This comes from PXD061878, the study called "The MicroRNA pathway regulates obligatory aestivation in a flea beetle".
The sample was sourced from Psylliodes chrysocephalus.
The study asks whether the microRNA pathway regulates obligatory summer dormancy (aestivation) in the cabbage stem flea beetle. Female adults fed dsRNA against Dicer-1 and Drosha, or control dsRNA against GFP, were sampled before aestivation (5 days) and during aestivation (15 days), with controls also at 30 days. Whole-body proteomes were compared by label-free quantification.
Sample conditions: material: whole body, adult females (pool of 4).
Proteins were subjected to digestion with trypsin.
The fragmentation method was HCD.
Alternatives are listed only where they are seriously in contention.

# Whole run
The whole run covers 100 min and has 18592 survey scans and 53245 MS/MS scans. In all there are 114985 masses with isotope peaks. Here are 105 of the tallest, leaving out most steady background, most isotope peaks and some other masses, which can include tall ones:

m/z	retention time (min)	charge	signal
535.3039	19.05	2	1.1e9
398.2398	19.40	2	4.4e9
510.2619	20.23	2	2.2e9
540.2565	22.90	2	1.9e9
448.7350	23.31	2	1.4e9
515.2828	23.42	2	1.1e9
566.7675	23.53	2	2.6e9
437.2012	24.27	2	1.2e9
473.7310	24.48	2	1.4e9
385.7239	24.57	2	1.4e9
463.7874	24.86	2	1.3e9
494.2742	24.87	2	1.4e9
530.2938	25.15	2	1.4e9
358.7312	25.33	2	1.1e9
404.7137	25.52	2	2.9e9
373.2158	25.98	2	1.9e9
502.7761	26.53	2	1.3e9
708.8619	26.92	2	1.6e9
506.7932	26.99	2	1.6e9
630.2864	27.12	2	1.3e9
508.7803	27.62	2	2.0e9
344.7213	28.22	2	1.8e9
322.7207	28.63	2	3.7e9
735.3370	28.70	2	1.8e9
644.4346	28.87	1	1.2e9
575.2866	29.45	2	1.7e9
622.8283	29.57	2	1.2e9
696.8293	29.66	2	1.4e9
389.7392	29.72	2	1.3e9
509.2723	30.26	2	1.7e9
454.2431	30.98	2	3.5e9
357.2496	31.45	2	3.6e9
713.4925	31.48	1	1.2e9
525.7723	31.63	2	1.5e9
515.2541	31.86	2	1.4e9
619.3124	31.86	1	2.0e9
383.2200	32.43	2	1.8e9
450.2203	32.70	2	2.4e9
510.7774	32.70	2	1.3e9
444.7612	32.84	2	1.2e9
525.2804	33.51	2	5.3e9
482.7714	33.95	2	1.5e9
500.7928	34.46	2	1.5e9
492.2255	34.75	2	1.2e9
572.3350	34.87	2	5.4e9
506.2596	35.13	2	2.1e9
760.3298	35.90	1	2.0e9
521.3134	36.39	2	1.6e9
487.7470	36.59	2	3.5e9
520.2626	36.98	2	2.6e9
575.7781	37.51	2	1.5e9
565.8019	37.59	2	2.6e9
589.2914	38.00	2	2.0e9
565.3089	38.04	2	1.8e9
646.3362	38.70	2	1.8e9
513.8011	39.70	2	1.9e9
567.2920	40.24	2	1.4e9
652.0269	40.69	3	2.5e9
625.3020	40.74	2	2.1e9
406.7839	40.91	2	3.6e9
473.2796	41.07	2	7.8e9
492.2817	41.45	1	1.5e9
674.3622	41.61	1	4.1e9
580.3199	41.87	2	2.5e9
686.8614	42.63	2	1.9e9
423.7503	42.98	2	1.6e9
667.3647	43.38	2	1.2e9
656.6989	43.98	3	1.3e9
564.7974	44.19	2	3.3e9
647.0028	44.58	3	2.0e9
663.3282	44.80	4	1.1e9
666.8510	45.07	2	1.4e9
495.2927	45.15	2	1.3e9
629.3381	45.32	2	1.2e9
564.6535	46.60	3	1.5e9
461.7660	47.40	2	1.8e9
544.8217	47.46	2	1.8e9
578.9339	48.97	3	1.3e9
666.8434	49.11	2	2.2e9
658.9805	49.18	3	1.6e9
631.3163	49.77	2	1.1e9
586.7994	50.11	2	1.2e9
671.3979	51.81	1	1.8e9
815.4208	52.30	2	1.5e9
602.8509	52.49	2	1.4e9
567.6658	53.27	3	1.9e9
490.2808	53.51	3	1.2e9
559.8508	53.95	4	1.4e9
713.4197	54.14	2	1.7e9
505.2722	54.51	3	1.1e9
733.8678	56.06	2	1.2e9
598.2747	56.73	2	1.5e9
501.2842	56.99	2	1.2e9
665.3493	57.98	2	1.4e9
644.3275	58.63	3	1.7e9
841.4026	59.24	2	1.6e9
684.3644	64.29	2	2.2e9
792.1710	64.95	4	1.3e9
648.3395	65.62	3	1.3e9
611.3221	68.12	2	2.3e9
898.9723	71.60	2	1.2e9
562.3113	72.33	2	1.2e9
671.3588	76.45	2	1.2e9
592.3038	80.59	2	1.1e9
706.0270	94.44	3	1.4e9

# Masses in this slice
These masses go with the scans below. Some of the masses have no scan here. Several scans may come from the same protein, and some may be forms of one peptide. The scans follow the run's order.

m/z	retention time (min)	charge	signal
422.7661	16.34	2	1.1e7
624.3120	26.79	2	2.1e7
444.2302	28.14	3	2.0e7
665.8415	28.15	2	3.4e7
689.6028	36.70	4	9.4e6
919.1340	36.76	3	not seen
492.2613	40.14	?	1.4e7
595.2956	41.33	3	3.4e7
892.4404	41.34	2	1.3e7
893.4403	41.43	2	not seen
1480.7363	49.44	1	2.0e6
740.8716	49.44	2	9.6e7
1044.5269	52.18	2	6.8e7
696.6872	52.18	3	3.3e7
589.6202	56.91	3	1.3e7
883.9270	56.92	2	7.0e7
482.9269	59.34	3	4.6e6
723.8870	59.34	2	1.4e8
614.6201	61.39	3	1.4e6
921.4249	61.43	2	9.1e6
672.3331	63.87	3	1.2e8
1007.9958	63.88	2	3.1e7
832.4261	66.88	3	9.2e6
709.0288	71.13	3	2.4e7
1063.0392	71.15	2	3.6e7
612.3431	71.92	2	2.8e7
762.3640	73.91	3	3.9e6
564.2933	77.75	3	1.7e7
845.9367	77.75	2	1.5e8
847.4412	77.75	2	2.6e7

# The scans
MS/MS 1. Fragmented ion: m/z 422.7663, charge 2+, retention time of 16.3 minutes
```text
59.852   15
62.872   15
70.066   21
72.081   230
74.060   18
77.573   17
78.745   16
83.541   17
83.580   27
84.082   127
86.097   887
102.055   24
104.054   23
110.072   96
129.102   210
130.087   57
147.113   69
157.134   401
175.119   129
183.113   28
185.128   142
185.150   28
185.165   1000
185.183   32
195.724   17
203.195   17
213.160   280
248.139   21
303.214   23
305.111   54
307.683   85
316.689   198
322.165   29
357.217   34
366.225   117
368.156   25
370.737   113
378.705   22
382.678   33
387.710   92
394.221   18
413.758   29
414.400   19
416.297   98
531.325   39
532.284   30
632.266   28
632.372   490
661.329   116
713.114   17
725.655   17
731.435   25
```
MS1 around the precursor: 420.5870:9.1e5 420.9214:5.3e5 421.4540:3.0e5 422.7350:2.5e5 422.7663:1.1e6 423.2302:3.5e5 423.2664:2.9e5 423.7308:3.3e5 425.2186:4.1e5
Annotated peaks: 175.119 is y1 +R, 303.214 is y2 +K, 416.297 is y3 +L, 531.325 is y4 +D, 632.372 is y5 +T, 316.689 is y5^2, 731.435 is y6 +V, 366.225 is y6^2, 213.160 is b2 +LV, 307.683 is y5-H2O^2, 357.217 is y6-H2O^2, 185.165 is a2, 413.758 is precursor-H2O^2, 72.081 is immonium V, 74.060 is immonium T, 84.082 is immonium K-NH3, 86.097 is immonium L/I
Proposed sequence: LVTDLKR (confident, 99%)

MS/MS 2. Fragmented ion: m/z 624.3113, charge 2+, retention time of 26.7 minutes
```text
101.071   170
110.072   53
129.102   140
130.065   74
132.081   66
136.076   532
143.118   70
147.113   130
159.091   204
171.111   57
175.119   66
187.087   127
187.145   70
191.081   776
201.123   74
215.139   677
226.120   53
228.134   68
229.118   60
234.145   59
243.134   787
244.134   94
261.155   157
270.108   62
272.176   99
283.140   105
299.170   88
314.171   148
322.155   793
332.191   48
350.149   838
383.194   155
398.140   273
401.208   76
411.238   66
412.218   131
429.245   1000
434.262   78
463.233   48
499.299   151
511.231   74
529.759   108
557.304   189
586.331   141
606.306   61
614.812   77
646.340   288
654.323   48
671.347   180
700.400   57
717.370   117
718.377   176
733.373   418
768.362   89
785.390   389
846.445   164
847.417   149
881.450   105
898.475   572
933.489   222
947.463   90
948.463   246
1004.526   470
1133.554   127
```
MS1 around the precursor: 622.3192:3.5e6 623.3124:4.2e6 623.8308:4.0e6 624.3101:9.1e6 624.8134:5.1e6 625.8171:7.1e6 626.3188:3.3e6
Annotated peaks: 147.113 is y1 +K, 261.155 is y2 +N, 332.191 is y3 +A, 429.245 is y4 +P, 557.304 is y6 +GA, 671.347 is y7 +N, 785.390 is y8 +N, 898.475 is y9 +L, 350.149 is b2 +YW, 463.233 is b3 +L, 129.102 is y1-H2O, 411.238 is y4-H2O, 412.218 is y4-NH3, 654.323 is y7-NH3, 768.362 is y8-NH3, 881.450 is y9-NH3, 322.155 is a2, 226.120 is int. GAP, 228.134 is int. LN, 283.140 is int. PAN, 136.076 is immonium Y, 159.091 is immonium W
Proposed sequence: YWLNNGAPANK (confident, 99%)
Probably mixed in: IEASISPDTVSK/2 at m/z 623.83, with 234.145 is y2, 243.134 is b2, 314.171 is b3, 434.262 is y4, 646.340 is y6, 733.373 is y7, 933.489 is y9, 1004.526 is y10

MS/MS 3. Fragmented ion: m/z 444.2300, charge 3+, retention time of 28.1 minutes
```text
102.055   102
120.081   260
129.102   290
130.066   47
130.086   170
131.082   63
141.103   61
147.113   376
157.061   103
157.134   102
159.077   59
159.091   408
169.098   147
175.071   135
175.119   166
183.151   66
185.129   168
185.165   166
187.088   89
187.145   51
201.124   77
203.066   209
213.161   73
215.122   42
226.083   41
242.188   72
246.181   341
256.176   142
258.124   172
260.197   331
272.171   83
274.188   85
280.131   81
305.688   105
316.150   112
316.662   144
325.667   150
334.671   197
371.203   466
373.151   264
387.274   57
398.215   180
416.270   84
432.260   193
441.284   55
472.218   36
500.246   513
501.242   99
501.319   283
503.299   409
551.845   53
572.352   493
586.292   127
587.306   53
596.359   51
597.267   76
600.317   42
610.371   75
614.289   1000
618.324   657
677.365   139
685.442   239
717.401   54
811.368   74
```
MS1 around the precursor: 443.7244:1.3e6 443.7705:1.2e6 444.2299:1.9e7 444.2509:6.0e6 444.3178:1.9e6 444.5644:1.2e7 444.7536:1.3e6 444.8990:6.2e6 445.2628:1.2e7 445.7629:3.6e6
Annotated peaks: 147.113 is y1 +K, 246.181 is y2 +V, 432.260 is y3 +W, 503.299 is y4 +A, 618.324 is y5 +D, 256.176 is b2 +RV, 371.203 is b3 +D, 500.246 is b4 +E, 614.289 is b5 +N, 129.102 is y1-H2O, 130.086 is y1-NH3, 600.317 is y5-H2O, 120.081 is b2-NH3^2, 597.267 is b5-NH3, 586.292 is a5, 258.124 is int. AW, 373.151 is int. DAW, 472.218 is int. VDAW, 102.055 is immonium E, 159.091 is immonium W
Proposed sequence: RVDENVDAWVK (confident, 99%)

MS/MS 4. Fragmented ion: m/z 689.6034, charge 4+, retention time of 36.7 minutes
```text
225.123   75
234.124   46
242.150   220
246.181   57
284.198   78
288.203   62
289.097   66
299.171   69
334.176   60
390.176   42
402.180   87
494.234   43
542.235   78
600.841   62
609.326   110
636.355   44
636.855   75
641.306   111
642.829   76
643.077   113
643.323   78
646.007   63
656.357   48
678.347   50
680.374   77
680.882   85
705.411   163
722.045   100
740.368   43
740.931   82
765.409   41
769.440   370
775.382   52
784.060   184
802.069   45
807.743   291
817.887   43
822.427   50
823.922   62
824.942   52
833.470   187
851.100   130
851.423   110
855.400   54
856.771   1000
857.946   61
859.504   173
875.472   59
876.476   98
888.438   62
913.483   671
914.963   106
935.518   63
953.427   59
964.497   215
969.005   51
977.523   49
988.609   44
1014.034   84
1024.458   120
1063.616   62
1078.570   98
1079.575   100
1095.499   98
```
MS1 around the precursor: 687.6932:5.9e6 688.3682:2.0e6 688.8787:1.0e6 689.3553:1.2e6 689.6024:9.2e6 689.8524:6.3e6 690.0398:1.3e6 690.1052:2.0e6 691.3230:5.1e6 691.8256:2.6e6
Annotated peaks: 246.181 is y2 +VK, 935.518 is y8, 1063.616 is y9 +K, 600.841 is y10^2 +H, 914.963 is y16^2, 964.497 is y17^2 +V, 1014.034 is y18^2 +V, 722.045 is y19^3 +H, 784.060 is y21^3 +GE, 807.743 is y22^3 +A, 856.771 is y23^3 +F, 642.829 is y23^4, 334.176 is b3 +SVF, 656.357 is y11-NH3^2, 284.198 is int. ALV, 643.077 is y23^4 iso1, 643.323 is y23^4 iso2
Proposed sequence: SVFAGEHVVDANAEQHKEQFTALVK with an M+1 precursor (probable, 90%)

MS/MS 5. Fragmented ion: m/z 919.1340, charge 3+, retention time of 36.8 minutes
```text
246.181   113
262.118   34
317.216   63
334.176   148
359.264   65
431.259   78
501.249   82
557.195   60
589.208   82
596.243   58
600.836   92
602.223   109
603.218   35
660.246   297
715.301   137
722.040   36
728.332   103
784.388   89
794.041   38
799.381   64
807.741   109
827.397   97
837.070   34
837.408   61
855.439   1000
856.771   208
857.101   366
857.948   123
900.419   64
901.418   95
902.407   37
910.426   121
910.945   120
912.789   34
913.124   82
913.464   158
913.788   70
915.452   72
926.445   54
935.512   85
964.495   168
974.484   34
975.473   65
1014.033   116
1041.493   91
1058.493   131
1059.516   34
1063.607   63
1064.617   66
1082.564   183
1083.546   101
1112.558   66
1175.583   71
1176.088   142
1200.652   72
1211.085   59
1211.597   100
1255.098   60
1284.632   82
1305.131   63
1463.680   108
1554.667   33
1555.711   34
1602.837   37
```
Annotated peaks: 246.181 is y2 +VK, 359.264 is y3 +L, 935.512 is y8, 1063.607 is y9 +K, 1200.652 is y10 +H, 600.836 is y10^2, 964.495 is y17^2, 1014.033 is y18^2 +V, 1082.564 is y19^2 +H, 1175.583 is y21^2 +GE, 1211.085 is y22^2 +A, 807.741 is y22^3, 1284.632 is y23^2 +F, 334.176 is b3 +SVF, 728.332 is b7, 827.397 is b8 +V, 1041.493 is b10 +VD, 910.426 is b17^2, 1255.098 is b23^2, 901.418 is b17-H2O^2, 912.789 is precursor-H2O^3, 913.124 is precursor-NH3^3, 913.464 is precursor-NH3^3 iso1, 1064.617 is y9 iso1, 1176.088 is y21^2 iso1, 1211.597 is y22^2 iso1
Proposed sequence: SVFAGEHVVDANAEQHKEQFTALVK with an M+1 precursor (confident, 99%)

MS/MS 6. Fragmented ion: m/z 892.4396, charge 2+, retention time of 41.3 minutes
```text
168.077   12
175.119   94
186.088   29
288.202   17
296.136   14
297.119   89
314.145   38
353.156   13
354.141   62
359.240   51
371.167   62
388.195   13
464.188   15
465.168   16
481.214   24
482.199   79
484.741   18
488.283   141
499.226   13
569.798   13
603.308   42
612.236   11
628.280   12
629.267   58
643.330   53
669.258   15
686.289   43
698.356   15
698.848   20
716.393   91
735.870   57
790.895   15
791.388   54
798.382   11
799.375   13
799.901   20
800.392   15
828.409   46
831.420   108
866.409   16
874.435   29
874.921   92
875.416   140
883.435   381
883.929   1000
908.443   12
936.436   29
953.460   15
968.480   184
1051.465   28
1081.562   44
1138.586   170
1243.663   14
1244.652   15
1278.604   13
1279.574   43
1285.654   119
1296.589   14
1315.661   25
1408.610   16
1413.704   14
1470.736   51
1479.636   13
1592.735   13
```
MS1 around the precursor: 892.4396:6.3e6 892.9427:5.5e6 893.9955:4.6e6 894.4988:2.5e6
Annotated peaks: 175.119 is y1 +R, 288.202 is y2 +I, 359.240 is y3 +A, 488.283 is y4 +E, 603.308 is y5 +D, 716.393 is y6 +L, 831.420 is y7 +D, 968.480 is y8 +H, 484.741 is y8^2, 1081.562 is y9 +L, 1138.586 is y10 +G, 569.798 is y10^2, 1285.654 is y11 +F, 643.330 is y11^2, 1413.704 is y12 +Q, 1470.736 is y13 +G, 735.870 is y13^2, 799.901 is y14^2 +Q, 828.409 is y15^2 +G, 186.088 is b2 +QG, 314.145 is b3 +Q, 371.167 is b4 +G, 499.226 is b5 +Q, 953.460 is b9, 1296.589 is b12 +DLD, 698.356 is y12-H2O^2, 698.848 is y12-NH3^2, 790.895 is y14-H2O^2, 791.388 is y14-NH3^2, 168.077 is b2-H2O, 296.136 is b3-H2O, 297.119 is b3-NH3, 353.156 is b4-H2O, 354.141 is b4-NH3, 481.214 is b5-H2O, 482.199 is b5-NH3, 628.280 is b6-H2O, 629.267 is b6-NH3, 686.289 is b7-NH3, 798.382 is b8-H2O, 799.375 is b8-NH3, 936.436 is b9-NH3, 1051.465 is b10-NH3, 1279.574 is b12-NH3, 1408.610 is b13-NH3, 1592.735 is b15-NH3, 883.435 is precursor-H2O^2, 883.929 is precursor-NH3^2
Proposed sequence: QGQGQFGLHDLDEAIR (confident, 99%)

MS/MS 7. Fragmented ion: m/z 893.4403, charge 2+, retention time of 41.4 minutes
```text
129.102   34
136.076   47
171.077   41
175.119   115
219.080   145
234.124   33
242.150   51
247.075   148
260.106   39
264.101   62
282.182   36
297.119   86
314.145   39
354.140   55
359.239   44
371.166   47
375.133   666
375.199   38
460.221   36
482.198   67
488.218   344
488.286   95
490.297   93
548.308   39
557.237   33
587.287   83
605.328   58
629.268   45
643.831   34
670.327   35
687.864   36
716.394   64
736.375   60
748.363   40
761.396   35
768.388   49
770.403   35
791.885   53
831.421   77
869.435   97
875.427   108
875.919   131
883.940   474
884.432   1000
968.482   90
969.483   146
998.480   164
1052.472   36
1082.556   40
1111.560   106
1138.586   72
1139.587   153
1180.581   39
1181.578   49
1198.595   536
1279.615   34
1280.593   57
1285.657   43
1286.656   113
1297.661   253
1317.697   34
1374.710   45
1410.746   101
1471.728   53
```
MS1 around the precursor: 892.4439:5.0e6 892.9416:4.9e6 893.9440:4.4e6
Annotated peaks: 175.119 is y1 +R, 359.239 is y3 +AI, 488.286 is y4 +E, 716.394 is y6 +LD, 831.421 is y7 +D, 968.482 is y8 +H, 1138.586 is y10 +GL, 1285.657 is y11 +F, 314.145 is b3 +QGQ, 371.166 is b4 +G, 1181.578 is b11, 297.119 is b3-NH3, 354.140 is b4-NH3, 482.198 is b5-NH3, 629.268 is b6-NH3, 883.940 is precursor-NH3^2, 969.483 is y8 iso1, 1139.587 is y10 iso1, 1286.656 is y11 iso1
Proposed sequence: QGQGQFGLHDLDEAIR with an M+2 precursor (probable, 85%); alternatively QGQGQ[Deamidated]FGLHDLDEAIR with an M+1 precursor (unlikely, 10%)

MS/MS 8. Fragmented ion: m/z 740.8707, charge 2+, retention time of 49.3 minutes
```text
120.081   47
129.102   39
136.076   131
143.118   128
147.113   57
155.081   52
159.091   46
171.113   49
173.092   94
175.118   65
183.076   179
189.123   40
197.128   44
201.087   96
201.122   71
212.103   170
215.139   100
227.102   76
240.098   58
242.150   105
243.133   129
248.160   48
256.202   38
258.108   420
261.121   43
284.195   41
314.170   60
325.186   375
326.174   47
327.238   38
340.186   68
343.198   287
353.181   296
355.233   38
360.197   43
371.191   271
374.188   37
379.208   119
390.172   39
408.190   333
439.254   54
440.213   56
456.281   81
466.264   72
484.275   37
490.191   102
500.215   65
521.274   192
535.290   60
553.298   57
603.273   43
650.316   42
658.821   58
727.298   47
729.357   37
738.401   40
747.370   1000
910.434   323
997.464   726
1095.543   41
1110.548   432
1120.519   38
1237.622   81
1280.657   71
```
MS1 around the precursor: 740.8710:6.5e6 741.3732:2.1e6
Annotated peaks: 147.113 is y1 +K, 248.160 is y2 +T, 408.190 is y3 +C[Carbamidomethyl], 521.274 is y4 +I, 650.316 is y5 +E, 747.370 is y6 +P, 374.188 is y6^2, 910.434 is y7 +Y, 997.464 is y8 +S, 1110.548 is y9 +L, 1280.657 is y11 +GL, 201.087 is b2 +EA, 258.108 is b3 +G, 371.191 is b4 +L, 484.275 is b5 +L, 129.102 is y1-H2O, 729.357 is y6-H2O, 183.076 is b2-H2O, 240.098 is b3-H2O, 353.181 is b4-H2O, 466.264 is b5-H2O, 553.298 is b6-H2O, 173.092 is a2, 343.198 is a4, 456.281 is a5, 143.118 is int. GL-CO, 171.113 is int. GL, 201.122 is int. LS, 215.139 is int. EI-CO, 227.102 is int. PE, 242.150 is int. AGL, 243.133 is int. EI, 261.121 is int. YP, 284.195 is int. GLL, 340.186 is int. PEI, 355.233 is int. AGLL, 500.215 is int. PEIC[Carbamidomethyl], 136.076 is immonium Y
Proposed sequence: EAGLLSYPEIC[Carbamidomethyl]TK (confident, 99%)

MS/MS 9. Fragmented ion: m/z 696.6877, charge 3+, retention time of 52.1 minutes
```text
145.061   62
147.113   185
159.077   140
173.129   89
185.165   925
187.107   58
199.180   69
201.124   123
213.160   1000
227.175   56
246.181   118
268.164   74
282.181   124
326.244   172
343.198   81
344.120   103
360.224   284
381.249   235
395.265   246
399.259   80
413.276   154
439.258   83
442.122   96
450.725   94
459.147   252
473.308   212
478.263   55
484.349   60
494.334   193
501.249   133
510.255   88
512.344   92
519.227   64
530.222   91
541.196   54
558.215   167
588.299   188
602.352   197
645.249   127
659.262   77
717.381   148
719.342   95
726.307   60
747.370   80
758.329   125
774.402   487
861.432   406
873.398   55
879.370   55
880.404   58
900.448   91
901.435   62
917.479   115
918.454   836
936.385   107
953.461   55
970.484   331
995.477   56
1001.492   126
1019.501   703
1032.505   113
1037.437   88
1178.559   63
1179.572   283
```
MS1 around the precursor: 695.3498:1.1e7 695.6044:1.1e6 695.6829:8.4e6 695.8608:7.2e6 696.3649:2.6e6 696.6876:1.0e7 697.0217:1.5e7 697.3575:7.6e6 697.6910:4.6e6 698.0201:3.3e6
Annotated peaks: 147.113 is y1 +K, 246.181 is y2 +V, 360.224 is y3 +N, 473.308 is y4 +L, 602.352 is y5 +E, 717.381 is y6 +D, 774.402 is y7 +G, 861.432 is y8 +S, 918.454 is y9 +G, 1019.501 is y10 +T, 510.255 is y10^2, 213.160 is b2 +VL, 326.244 is b3 +L, 413.276 is b4 +S, 512.344 is b5 +V, 970.484 is b10, 343.198 is y3-NH3, 900.448 is y9-H2O, 901.435 is y9-NH3, 450.725 is y9-H2O^2, 1001.492 is y10-H2O, 501.249 is y10-H2O^2, 873.398 is y18-NH3^2, 395.265 is b4-H2O, 494.334 is b5-H2O, 953.461 is b10-NH3, 185.165 is a2, 484.349 is a5, 145.061 is int. GS, 159.077 is int. TG, 173.129 is int. LS-CO, 187.107 is int. SV, 199.180 is int. LL-CO, 201.124 is int. LS, 227.175 is int. LL, 344.120 is int. GGND
Proposed sequence: VLLSVGGNDDVTGSGDELNVK (confident, 99%)

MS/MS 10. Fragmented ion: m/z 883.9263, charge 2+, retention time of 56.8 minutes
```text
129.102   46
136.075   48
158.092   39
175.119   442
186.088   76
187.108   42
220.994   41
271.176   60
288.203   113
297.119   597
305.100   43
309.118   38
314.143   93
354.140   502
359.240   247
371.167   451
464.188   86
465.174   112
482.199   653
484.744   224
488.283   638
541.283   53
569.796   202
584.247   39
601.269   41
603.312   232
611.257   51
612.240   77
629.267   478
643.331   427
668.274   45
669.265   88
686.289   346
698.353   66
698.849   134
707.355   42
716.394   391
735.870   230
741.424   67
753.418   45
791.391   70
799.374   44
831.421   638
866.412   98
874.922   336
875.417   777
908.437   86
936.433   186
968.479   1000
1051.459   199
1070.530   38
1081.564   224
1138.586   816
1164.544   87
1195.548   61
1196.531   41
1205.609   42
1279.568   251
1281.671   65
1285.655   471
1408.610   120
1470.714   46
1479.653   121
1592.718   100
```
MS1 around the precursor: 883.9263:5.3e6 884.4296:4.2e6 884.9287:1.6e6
Compared with scan 6, the neutral mass is about 17.03 Da lighter. Recurring here: scan 6's y8, y8^2, y9, y10, y10^2, y11, y11^2 and y13^2. Moved by the same mass: scan 6's b3 to 297.119, b4 to 354.140, b5 to 482.199, b9 to 936.433, b12 to 1279.568.
Annotated peaks: 175.119 is y1 +R, 288.203 is y2 +I, 359.240 is y3 +A, 488.283 is y4 +E, 603.312 is y5 +D, 716.394 is y6 +L, 831.421 is y7 +D, 968.479 is y8 +H, 484.744 is y8^2, 1081.564 is y9 +L, 541.283 is y9^2, 1138.586 is y10 +G, 569.796 is y10^2, 1285.655 is y11 +F, 643.331 is y11^2, 707.355 is y12^2 +Q, 735.870 is y13^2 +G, 297.119 is b3 +[Gln->pyro-Glu]-QGQ, 354.140 is b4 +G, 482.199 is b5 +Q, 629.267 is b6 +F, 686.289 is b7 +G, 799.374 is b8 +L, 936.433 is b9 +H, 1051.459 is b10 +D, 1164.544 is b11 +L, 1279.568 is b12 +D, 1408.610 is b13 +E, 1479.653 is b14 +A, 158.092 is y1-NH3, 271.176 is y2-NH3, 698.353 is y12-H2O^2, 698.849 is y12-NH3^2, 791.391 is y14-NH3^2, 464.188 is b5-H2O, 465.174 is b5-NH3, 611.257 is b6-H2O, 612.240 is b6-NH3, 668.274 is b7-H2O, 669.265 is b7-NH3, 601.269 is a6, 908.437 is a9, 874.922 is precursor-H2O^2, 875.417 is precursor-NH3^2, 186.088 is int. GQ, 314.143 is int. QGQ, 371.167 is int. GQGQ
Proposed sequence: [Gln->pyro-Glu]-QGQGQFGLHDLDEAIR (confident, 99%)

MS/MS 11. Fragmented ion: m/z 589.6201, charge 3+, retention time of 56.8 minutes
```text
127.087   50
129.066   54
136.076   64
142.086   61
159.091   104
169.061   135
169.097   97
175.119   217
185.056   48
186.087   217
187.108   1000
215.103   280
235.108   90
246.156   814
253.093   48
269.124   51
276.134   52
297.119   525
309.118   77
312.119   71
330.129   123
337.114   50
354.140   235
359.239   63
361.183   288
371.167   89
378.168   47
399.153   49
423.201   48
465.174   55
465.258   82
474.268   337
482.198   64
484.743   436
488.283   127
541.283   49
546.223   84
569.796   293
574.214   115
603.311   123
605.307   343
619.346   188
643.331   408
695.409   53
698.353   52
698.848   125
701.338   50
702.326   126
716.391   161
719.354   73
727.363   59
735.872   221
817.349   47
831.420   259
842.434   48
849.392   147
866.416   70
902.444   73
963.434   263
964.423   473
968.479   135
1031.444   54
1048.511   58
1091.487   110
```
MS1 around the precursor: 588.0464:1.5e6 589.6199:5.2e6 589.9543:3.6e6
The same neutral mass as scan 10, in a different charge state and at about the same time. Shared peaks include that scan's y6, y7, y8, y8^2, y9^2, y10^2, y11^2 and y13^2.
Annotated peaks: 175.119 is y1 +R, 359.239 is y3 +AI, 488.283 is y4 +E, 603.311 is y5 +D, 716.391 is y6 +L, 831.420 is y7 +D, 968.479 is y8 +H, 484.743 is y8^2, 541.283 is y9^2 +L, 569.796 is y10^2 +G, 643.331 is y11^2 +F, 735.872 is y13^2 +GQ, 169.061 is b2 +[Gln->pyro-Glu]-QG, 297.119 is b3 +Q, 354.140 is b4 +G, 482.198 is b5 +Q, 698.353 is y12-H2O^2, 698.848 is y12-NH3^2, 727.363 is y13-NH3^2, 337.114 is b4-NH3, 465.174 is b5-NH3, 269.124 is a3, 371.167 is int. GQGQ, 423.201 is int. GLHD
Proposed sequence: [Gln->pyro-Glu]-QGQGQFGLHDLDEAIR (confident, 99%)

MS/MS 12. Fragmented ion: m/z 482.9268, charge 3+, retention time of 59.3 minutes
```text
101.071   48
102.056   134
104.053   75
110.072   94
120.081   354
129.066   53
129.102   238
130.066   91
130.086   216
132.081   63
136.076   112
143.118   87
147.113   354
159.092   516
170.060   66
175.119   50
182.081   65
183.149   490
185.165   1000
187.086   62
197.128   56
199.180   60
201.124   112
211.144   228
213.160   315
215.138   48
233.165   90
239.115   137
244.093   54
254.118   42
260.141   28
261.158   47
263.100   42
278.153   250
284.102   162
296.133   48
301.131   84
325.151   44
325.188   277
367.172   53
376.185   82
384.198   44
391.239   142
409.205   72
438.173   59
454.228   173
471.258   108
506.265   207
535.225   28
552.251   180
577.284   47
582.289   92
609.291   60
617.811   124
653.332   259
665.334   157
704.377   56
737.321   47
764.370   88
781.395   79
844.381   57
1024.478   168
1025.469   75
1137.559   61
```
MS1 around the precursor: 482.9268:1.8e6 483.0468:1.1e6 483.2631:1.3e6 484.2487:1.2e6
Annotated peaks: 147.113 is y1 +K, 278.153 is y2 +M, 391.239 is y3 +I, 506.265 is y4 +D, 653.332 is y5 +F, 781.395 is y6 +Q, 1024.478 is y8 +NE, 1137.559 is y9 +L, 617.811 is y10^2 +P, 213.160 is b2 +LV, 129.102 is y1-H2O, 130.086 is y1-NH3, 260.141 is y2-H2O, 764.370 is y6-NH3, 185.165 is a2, 183.149 is int. PL-CO, 197.128 is int. VP, 211.144 is int. PL, 244.093 is int. NE, 325.188 is int. PLN, 376.185 is int. FDI, 454.228 is int. PLNE, 582.289 is int. PLNEQ, 101.071 is immonium Q, 102.056 is immonium E, 104.053 is immonium M, 120.081 is immonium F
Proposed sequence: LVPLNEQFDIMK (confident, 99%)

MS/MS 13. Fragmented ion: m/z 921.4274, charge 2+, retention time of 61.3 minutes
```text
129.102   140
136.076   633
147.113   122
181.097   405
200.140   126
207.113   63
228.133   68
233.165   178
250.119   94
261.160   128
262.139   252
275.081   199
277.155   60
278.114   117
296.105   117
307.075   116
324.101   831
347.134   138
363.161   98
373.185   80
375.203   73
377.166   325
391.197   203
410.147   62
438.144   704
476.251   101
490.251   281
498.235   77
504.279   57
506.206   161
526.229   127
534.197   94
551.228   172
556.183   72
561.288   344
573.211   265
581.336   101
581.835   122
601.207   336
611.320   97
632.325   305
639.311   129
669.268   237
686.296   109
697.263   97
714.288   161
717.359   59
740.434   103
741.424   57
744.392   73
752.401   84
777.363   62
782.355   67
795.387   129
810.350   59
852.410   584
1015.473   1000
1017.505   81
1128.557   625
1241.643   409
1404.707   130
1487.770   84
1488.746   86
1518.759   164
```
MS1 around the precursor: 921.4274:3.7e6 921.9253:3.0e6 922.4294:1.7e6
Annotated peaks: 147.113 is y1 +K, 262.139 is y2 +D, 377.166 is y3 +D, 490.251 is y4 +I, 561.288 is y5 +A, 632.325 is y6 +A, 795.387 is y7 +Y, 852.410 is y8 +G, 1015.473 is y9 +Y, 1128.557 is y10 +I, 1241.643 is y11 +L, 1404.707 is y12 +Y, 1518.759 is y13 +N, 324.101 is b2 +YC[Carbamidomethyl], 438.144 is b3 +N, 601.207 is b4 +Y, 714.288 is b5 +L, 129.102 is y1-H2O, 697.263 is b5-NH3, 810.350 is b6-NH3, 296.105 is a2, 410.147 is a3, 573.211 is a4, 686.296 is a5, 250.119 is int. NY-CO, 275.081 is int. C[Carbamidomethyl]N, 277.155 is int. YL, 278.114 is int. NY, 391.197 is int. NYL, 504.279 is int. NYLI, 551.228 is int. C[Carbamidomethyl]NYL, 136.076 is immonium Y
Proposed sequence: YC[Carbamidomethyl]NYLIYGYAAIDDK (confident, 99%)

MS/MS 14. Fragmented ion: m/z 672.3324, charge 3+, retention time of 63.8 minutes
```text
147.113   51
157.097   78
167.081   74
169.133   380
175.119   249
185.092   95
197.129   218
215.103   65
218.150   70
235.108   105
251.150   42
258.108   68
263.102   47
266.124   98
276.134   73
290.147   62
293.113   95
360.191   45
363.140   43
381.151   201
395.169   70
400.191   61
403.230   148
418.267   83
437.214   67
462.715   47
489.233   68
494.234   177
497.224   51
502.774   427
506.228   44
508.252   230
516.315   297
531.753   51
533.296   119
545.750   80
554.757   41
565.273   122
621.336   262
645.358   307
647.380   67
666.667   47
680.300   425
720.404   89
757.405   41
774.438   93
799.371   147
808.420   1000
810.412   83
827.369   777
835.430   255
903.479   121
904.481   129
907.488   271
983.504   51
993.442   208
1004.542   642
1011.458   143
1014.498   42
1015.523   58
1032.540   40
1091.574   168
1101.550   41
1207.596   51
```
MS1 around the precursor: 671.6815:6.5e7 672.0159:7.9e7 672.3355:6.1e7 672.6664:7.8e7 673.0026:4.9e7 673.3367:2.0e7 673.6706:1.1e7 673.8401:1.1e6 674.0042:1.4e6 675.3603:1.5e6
Annotated peaks: 175.119 is y1 +R, 290.147 is y2 +D, 403.230 is y3 +I, 516.315 is y4 +L, 645.358 is y5 +E, 808.420 is y6 +Y, 907.488 is y7 +V, 1004.542 is y8 +P, 502.774 is y8^2, 1091.574 is y9 +S, 381.151 is b3 +NEH, 494.234 is b4 +L, 565.273 is b5 +A, 680.300 is b6 +D, 827.369 is b7 +F, 462.715 is b8^2 +P, 1011.458 is b9 +S, 506.228 is b9^2, 554.757 is b10^2 +P, 363.140 is b3-H2O, 993.442 is b9-H2O, 497.224 is b9-H2O^2, 545.750 is b10-H2O^2, 799.371 is a7, 157.097 is int. PS-CO, 167.081 is int. PS-H2O, 169.133 is int. PV-CO, 185.092 is int. PS, 197.129 is int. PV, 235.108 is int. DF-CO, 251.150 is int. HL, 263.102 is int. DF, 293.113 is int. YE, 360.191 is int. PVY, 437.214 is int. HLAD, 489.233 is int. PVYE
Proposed sequence: NEHLADFPSPVYELIDR (confident, 99%)
Probably mixed in: HQEIIVDFQEQIDSLAK/3 at m/z 671.68, with 147.113 is y1, 218.150 is y2, 266.124 is b2, 395.169 is b3, 418.267 is y4, 508.252 is b4, 533.296 is y5, 621.336 is b5, 720.404 is b6, 774.438 is y7, 835.430 is b7, 903.479 is y8

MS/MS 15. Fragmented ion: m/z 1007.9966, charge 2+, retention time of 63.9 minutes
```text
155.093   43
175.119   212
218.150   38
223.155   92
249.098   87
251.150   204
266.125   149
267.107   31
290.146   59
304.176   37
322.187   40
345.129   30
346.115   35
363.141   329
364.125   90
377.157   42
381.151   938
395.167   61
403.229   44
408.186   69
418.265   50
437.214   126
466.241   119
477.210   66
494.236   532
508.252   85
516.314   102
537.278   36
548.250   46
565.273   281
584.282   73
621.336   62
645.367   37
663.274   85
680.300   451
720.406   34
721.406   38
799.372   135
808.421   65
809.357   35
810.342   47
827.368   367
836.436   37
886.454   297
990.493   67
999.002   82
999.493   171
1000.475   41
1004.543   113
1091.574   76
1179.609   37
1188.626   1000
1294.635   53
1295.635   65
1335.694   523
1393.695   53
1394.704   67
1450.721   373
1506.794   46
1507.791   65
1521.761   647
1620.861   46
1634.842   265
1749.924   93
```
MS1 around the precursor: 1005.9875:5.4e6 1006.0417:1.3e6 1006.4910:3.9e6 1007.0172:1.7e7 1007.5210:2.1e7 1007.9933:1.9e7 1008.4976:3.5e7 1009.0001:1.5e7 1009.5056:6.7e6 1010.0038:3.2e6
Same neutral mass as scan 14, at another charge and at about the same time. Recurring here: that scan's b7, y1, y2, y3, y4, y6, y8 and y9.
Annotated peaks: 175.119 is y1 +R, 290.146 is y2 +D, 403.229 is y3 +I, 516.314 is y4 +L, 808.421 is y6 +YE, 1004.543 is y8 +PV, 1091.574 is y9 +S, 1188.626 is y10 +P, 1335.694 is y11 +F, 1450.721 is y12 +D, 1521.761 is y13 +A, 1634.842 is y14 +L, 886.454 is y15^2 +H, 381.151 is b3 +NEH, 494.236 is b4 +L, 565.273 is b5 +A, 680.300 is b6 +D, 827.368 is b7 +F, 363.141 is b3-H2O, 364.125 is b3-NH3, 477.210 is b4-NH3, 548.250 is b5-NH3, 663.274 is b6-NH3, 809.357 is b7-H2O, 810.342 is b7-NH3, 466.241 is a4, 537.278 is a5, 799.372 is a7, 999.493 is precursor-NH3^2, 223.155 is int. HL-CO, 249.098 is int. EH-H2O, 251.150 is int. HL, 267.107 is int. EH, 322.187 is int. HLA, 437.214 is int. HLAD
Proposed sequence: NEHLADFPSPVYELIDR (confident, 99%)
Probably mixed in: HQEIIVDFQEQIDSLAK/2 at m/z 1007.02, with 218.150 is y2, 266.125 is b2, 395.167 is b3, 418.265 is y4, 508.252 is b4, 621.336 is b5, 720.406 is b6

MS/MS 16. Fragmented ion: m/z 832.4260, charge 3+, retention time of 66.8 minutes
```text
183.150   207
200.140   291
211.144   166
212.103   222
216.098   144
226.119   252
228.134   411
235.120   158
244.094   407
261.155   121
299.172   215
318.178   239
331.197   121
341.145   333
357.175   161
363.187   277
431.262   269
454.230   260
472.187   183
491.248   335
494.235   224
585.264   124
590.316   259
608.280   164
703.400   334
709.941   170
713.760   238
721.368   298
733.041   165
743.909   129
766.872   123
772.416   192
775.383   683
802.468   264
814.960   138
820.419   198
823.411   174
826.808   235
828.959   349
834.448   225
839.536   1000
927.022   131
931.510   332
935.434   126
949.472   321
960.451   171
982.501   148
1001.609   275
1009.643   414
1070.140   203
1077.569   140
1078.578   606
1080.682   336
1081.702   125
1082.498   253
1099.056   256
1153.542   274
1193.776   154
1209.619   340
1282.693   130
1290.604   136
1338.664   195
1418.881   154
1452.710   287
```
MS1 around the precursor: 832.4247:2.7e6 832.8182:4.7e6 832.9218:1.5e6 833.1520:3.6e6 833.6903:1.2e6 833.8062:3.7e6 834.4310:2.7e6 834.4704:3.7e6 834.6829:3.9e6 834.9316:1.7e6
Annotated peaks: 820.419 is y6, 935.434 is y7 +D, 1082.498 is y8 +F, 1153.542 is y9 +A, 1290.604 is y10 +H, 1099.056 is y18^2, 733.041 is y18^3, 228.134 is b2 +NL, 299.172 is b3 +A, 772.416 is b14-NH3^2, 200.140 is a2
Proposed sequence: NLAPHLDFIALHAFDFYTPHR (probable, 90%)

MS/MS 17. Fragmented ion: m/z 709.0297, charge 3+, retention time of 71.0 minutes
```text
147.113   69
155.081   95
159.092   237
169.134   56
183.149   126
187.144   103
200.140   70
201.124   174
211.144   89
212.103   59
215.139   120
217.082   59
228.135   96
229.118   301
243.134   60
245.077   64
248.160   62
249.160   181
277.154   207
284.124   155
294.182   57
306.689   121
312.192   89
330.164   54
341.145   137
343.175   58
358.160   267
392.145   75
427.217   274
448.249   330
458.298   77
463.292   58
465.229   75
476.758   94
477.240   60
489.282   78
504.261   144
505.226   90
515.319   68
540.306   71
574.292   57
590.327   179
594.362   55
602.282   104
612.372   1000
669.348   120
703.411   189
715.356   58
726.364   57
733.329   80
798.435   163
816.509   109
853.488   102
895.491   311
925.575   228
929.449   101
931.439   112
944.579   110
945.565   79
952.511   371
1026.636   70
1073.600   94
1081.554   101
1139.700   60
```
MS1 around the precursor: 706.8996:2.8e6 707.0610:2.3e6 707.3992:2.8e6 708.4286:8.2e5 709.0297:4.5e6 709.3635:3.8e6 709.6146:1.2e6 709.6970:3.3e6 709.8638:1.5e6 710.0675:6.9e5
Annotated peaks: 147.113 is y1 +K, 248.160 is y2 +T, 458.298 is y4 +PL, 515.319 is y5 +G, 612.372 is y6 +P, 306.689 is y6^2, 798.435 is y8 +GE, 895.491 is y9 +P, 448.249 is y9^2, 952.511 is y10 +G, 476.758 is y10^2, 1081.554 is y11 +E, 229.118 is b2 +ID, 358.160 is b3 +E, 505.226 is b4 +F, 602.282 is b5 +P, 931.439 is b8 +ITD, 249.160 is y5-H2O^2, 594.362 is y6-H2O, 201.124 is a2, 330.164 is a3, 155.081 is int. GP, 183.149 is int. PI-CO, 187.144 is int. IT-CO, 211.144 is int. PI, 212.103 is int. GPG, 215.139 is int. IT, 217.082 is int. TD, 243.134 is int. LE, 245.077 is int. DE, 284.124 is int. EGP, 294.182 is int. PIT-H2O, 312.192 is int. PIT, 341.145 is int. EGPG, 392.145 is int. DEF, 427.217 is int. PITD, 540.306 is int. PITDL, 669.348 is int. PITDLE
Proposed sequence: IDEFPITDLEGPGEPGPLTK (confident, 99%)
Probably mixed in: VGWEQLLTSINR/2 at m/z 708.39, with 343.175 is b3, 590.327 is y5, 703.411 is y6, 1073.600 is y9

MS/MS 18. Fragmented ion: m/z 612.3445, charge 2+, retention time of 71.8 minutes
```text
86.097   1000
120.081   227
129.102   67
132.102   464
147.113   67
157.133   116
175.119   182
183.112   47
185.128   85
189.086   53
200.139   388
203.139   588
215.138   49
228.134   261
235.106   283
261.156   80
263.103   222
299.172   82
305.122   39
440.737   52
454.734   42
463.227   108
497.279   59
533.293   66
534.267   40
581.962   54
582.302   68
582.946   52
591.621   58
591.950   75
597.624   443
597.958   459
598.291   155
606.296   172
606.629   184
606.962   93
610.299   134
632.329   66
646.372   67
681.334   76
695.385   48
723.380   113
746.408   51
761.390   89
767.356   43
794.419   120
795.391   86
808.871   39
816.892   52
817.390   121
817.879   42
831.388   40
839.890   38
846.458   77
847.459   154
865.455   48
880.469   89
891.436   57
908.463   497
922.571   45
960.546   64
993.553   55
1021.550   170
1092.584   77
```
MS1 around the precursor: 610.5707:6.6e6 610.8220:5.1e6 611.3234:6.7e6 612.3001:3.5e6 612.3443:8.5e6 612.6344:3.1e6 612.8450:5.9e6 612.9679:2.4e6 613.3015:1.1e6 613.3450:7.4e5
Annotated peaks: 132.102 is y1 +L, 203.139 is y2 +A, 228.134 is b2 +NL, 299.172 is b3 +A, 646.372 is b6 +PHL, 761.390 is b7 +D, 908.463 is b8 +F, 454.734 is b8^2, 1021.550 is b9 +I, 1092.584 is b10 +A, 185.128 is y2-H2O, 891.436 is b8-NH3, 200.139 is a2, 880.469 is a8, 993.553 is a9, 235.106 is int. DF-CO, 263.103 is int. DF, 463.227 is int. PHLD, 610.299 is int. PHLDF, 723.380 is int. PHLDFI, 86.097 is immonium L/I, 120.081 is immonium F
Proposed sequence: NLAPHLDFIAL (confident, 99%)

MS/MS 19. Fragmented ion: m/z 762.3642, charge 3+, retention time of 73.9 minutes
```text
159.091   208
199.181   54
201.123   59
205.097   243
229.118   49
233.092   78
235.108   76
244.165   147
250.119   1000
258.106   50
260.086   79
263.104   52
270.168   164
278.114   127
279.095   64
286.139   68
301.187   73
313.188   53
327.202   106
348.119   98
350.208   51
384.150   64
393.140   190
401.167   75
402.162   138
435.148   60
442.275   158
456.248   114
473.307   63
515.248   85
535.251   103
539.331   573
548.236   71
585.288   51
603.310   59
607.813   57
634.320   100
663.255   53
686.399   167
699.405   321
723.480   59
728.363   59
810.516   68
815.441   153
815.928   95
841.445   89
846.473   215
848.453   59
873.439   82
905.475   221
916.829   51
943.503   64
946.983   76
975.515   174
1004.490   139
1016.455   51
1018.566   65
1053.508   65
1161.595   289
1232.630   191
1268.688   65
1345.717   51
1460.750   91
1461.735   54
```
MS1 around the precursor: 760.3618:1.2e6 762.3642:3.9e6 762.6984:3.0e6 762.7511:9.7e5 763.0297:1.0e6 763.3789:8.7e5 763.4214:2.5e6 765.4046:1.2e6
Annotated peaks: 244.165 is y2 +PK, 473.307 is y4 +TK, 699.405 is y6 +PE, 350.208 is y6^2, 846.473 is y7 +F, 975.515 is y8 +E, 1161.595 is y9 +W, 1232.630 is y10 +A, 1345.717 is y11 +L, 1460.750 is y12 +D, 815.928 is y14^2 +GL, 873.439 is y15^2 +D, 946.983 is y16^2 +F, 1004.490 is y17^2 +D, 278.114 is b2 +[Carbamidomethyl]-GY, 393.140 is b3 +D, 607.813 is y10-H2O^2, 250.119 is a2, 201.123 is int. LD-CO, 229.118 is int. LD, 235.108 is int. DF-CO, 263.104 is int. DF, 279.095 is int. YD, 286.139 is int. DGL, 327.202 is int. TKP, 401.167 is int. DGLD, 435.148 is int. DFDG, 456.248 is int. PETK, 159.091 is immonium W
Proposed sequence: [Carbamidomethyl]-GYDFDGLDLAWEFPETKPK (likely, 65%)

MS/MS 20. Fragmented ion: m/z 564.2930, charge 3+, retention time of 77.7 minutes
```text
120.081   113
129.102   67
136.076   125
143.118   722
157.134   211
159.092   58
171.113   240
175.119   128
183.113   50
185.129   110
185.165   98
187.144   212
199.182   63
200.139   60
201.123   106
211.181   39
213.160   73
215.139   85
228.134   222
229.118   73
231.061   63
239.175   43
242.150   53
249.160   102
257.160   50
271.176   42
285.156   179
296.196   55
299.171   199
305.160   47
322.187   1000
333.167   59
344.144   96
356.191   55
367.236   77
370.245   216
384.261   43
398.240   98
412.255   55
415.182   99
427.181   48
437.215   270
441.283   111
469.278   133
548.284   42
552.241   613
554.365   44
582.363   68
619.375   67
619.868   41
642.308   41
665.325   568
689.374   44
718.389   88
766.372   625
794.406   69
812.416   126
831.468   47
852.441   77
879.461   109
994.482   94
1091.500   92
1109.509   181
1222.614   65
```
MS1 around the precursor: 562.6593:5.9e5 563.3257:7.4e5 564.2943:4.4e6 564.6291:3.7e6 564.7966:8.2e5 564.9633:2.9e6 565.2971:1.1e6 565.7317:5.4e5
Annotated peaks: 175.119 is y1 +R, 322.187 is y2 +F, 437.215 is y3 +D, 552.241 is y4 +D, 665.325 is y5 +L, 333.167 is y5^2, 766.372 is y6 +T, 879.461 is y7 +L, 994.482 is y8 +D, 1109.509 is y9 +D, 171.113 is b2 +GL, 228.134 is b3 +G, 285.156 is b4 +G, 398.240 is b5 +I, 469.278 is b6 +A, 582.363 is b7 +I, 812.416 is b9 +DD, 305.160 is y2-NH3, 1091.500 is y9-H2O, 794.406 is b9-H2O, 143.118 is a2, 200.139 is a3, 257.160 is a4, 370.245 is a5, 441.283 is a6, 554.365 is a7, 157.134 is int. IA-CO, 185.129 is int. IA, 187.144 is int. LT-CO, 201.123 is int. ID-CO, 215.139 is int. LT, 229.118 is int. ID, 231.061 is int. DD, 242.150 is int. GIA, 299.171 is int. GGIA, 344.144 is int. IDD, 415.182 is int. AIDD, 120.081 is immonium F
Proposed sequence: GLGGIAIDDLTLDDFR (confident, 99%)

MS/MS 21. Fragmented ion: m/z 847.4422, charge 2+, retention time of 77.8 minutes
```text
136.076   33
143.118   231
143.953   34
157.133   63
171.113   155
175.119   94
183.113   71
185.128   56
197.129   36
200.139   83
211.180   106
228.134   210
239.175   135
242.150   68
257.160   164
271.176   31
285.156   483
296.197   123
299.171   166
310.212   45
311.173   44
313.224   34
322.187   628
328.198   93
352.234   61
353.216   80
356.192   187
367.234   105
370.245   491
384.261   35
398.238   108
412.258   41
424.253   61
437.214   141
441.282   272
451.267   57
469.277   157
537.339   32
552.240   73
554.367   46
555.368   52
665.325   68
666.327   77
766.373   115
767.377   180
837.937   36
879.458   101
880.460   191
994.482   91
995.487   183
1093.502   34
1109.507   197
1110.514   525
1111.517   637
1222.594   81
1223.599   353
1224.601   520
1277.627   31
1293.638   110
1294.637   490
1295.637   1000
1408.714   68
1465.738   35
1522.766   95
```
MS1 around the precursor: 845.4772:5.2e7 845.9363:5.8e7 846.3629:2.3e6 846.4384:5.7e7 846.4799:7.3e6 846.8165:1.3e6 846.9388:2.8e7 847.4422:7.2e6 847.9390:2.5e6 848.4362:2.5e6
Annotated peaks: 175.119 is y1 +R, 322.187 is y2 +F, 437.214 is y3 +D, 552.240 is y4 +D, 665.325 is y5 +L, 766.373 is y6 +T, 879.458 is y7 +L, 994.482 is y8 +D, 1109.507 is y9 +D, 1222.594 is y10 +I, 1293.638 is y11 +A, 171.113 is b2 +GL, 228.134 is b3 +G, 285.156 is b4 +G, 398.238 is b5 +I, 469.277 is b6 +A, 451.267 is b6-H2O, 143.118 is a2, 200.139 is a3, 257.160 is a4, 370.245 is a5, 441.282 is a6, 242.150 is int. GIA, 299.171 is int. GGIA, 666.327 is y5 iso1, 767.377 is y6 iso1, 880.460 is y7 iso1, 995.487 is y8 iso1, 1110.514 is y9 iso1, 1111.517 is y9 iso2, 1223.599 is y10 iso1, 1224.601 is y10 iso2, 1294.637 is y11 iso1, 1295.637 is y11 iso2
Proposed sequence: GLGGIAIDDLTLDDFR with an M+3 precursor (confident, 99%)

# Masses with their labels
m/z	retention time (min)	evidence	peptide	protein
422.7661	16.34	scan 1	LVTDLKR	GH18 domain-containing protein (A0A9P0D8C6)
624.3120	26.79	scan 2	YWLNNGAPANK	GH18 domain-containing protein (A0A9P0D8C6)
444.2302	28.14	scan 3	RVDENVDAWVK	GH18 domain-containing protein (A0A9P0D8C6)
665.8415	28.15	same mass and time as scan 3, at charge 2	RVDENVDAWVK	GH18 domain-containing protein (A0A9P0D8C6)
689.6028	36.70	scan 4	SVFAGEHVVDANAEQHKEQFTALVK with an M+1 precursor	GH18 domain-containing protein (A0A9P0D8C6)
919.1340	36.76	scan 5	SVFAGEHVVDANAEQHKEQFTALVK with an M+1 precursor	GH18 domain-containing protein (A0A9P0D8C6)
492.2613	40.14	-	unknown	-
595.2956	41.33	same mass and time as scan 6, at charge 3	QGQGQFGLHDLDEAIR	GH18 domain-containing protein (A0A9P0D8C6)
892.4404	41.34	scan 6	QGQGQFGLHDLDEAIR	GH18 domain-containing protein (A0A9P0D8C6)
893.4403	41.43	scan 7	QGQGQFGLHDLDEAIR with an M+2 precursor	GH18 domain-containing protein (A0A9P0D8C6)
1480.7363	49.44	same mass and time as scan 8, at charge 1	EAGLLSYPEIC[Carbamidomethyl]TK	GH18 domain-containing protein (A0A9P0D8C6)
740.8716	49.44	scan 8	EAGLLSYPEIC[Carbamidomethyl]TK	GH18 domain-containing protein (A0A9P0D8C6)
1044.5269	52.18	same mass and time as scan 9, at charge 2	VLLSVGGNDDVTGSGDELNVK	GH18 domain-containing protein (A0A9P0D8C6)
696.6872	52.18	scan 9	VLLSVGGNDDVTGSGDELNVK	GH18 domain-containing protein (A0A9P0D8C6)
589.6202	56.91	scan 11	[Gln->pyro-Glu]-QGQGQFGLHDLDEAIR	GH18 domain-containing protein (A0A9P0D8C6)
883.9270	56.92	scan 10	[Gln->pyro-Glu]-QGQGQFGLHDLDEAIR	GH18 domain-containing protein (A0A9P0D8C6)
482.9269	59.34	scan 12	LVPLNEQFDIMK	GH18 domain-containing protein (A0A9P0D8C6)
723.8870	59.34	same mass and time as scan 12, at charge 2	LVPLNEQFDIMK	GH18 domain-containing protein (A0A9P0D8C6)
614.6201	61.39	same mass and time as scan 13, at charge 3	YC[Carbamidomethyl]NYLIYGYAAIDDK	GH18 domain-containing protein (A0A9P0D8C6)
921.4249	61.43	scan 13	YC[Carbamidomethyl]NYLIYGYAAIDDK	GH18 domain-containing protein (A0A9P0D8C6)
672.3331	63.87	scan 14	NEHLADFPSPVYELIDR	GH18 domain-containing protein (A0A9P0D8C6)
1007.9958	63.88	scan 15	NEHLADFPSPVYELIDR	GH18 domain-containing protein (A0A9P0D8C6)
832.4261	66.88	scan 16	NLAPHLDFIALHAFDFYTPHR	GH18 domain-containing protein (A0A9P0D8C6)
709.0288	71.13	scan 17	IDEFPITDLEGPGEPGPLTK	GH18 domain-containing protein (A0A9P0D8C6)
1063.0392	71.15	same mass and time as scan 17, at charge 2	IDEFPITDLEGPGEPGPLTK	GH18 domain-containing protein (A0A9P0D8C6)
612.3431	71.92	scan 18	NLAPHLDFIAL	GH18 domain-containing protein (A0A9P0D8C6)
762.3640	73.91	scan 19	[Carbamidomethyl]-GYDFDGLDLAWEFPETKPK (uncertain)	GH18 domain-containing protein (A0A9P0D8C6), if the peptide is right
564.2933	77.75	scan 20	GLGGIAIDDLTLDDFR	GH18 domain-containing protein (A0A9P0D8C6)
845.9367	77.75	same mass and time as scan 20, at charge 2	GLGGIAIDDLTLDDFR	GH18 domain-containing protein (A0A9P0D8C6)
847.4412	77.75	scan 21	GLGGIAIDDLTLDDFR with an M+3 precursor	GH18 domain-containing protein (A0A9P0D8C6)

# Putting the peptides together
- Scans 1, 2, 3, 4, 5, 6, 7, 8, 9, 10, 11, 12, 13, 14, 15, 16, 17, 18, 20 and 21: 14 peptides of GH18 domain-containing protein (PSYICH_LOCUS14919, A0A9P0D8C6). These scans cover residues 35-65, 69-80, 85-91, 98-118, 175-199, 230-289, 309-341 and 399-414 of its 432 residues. Scan 19 may belong here too.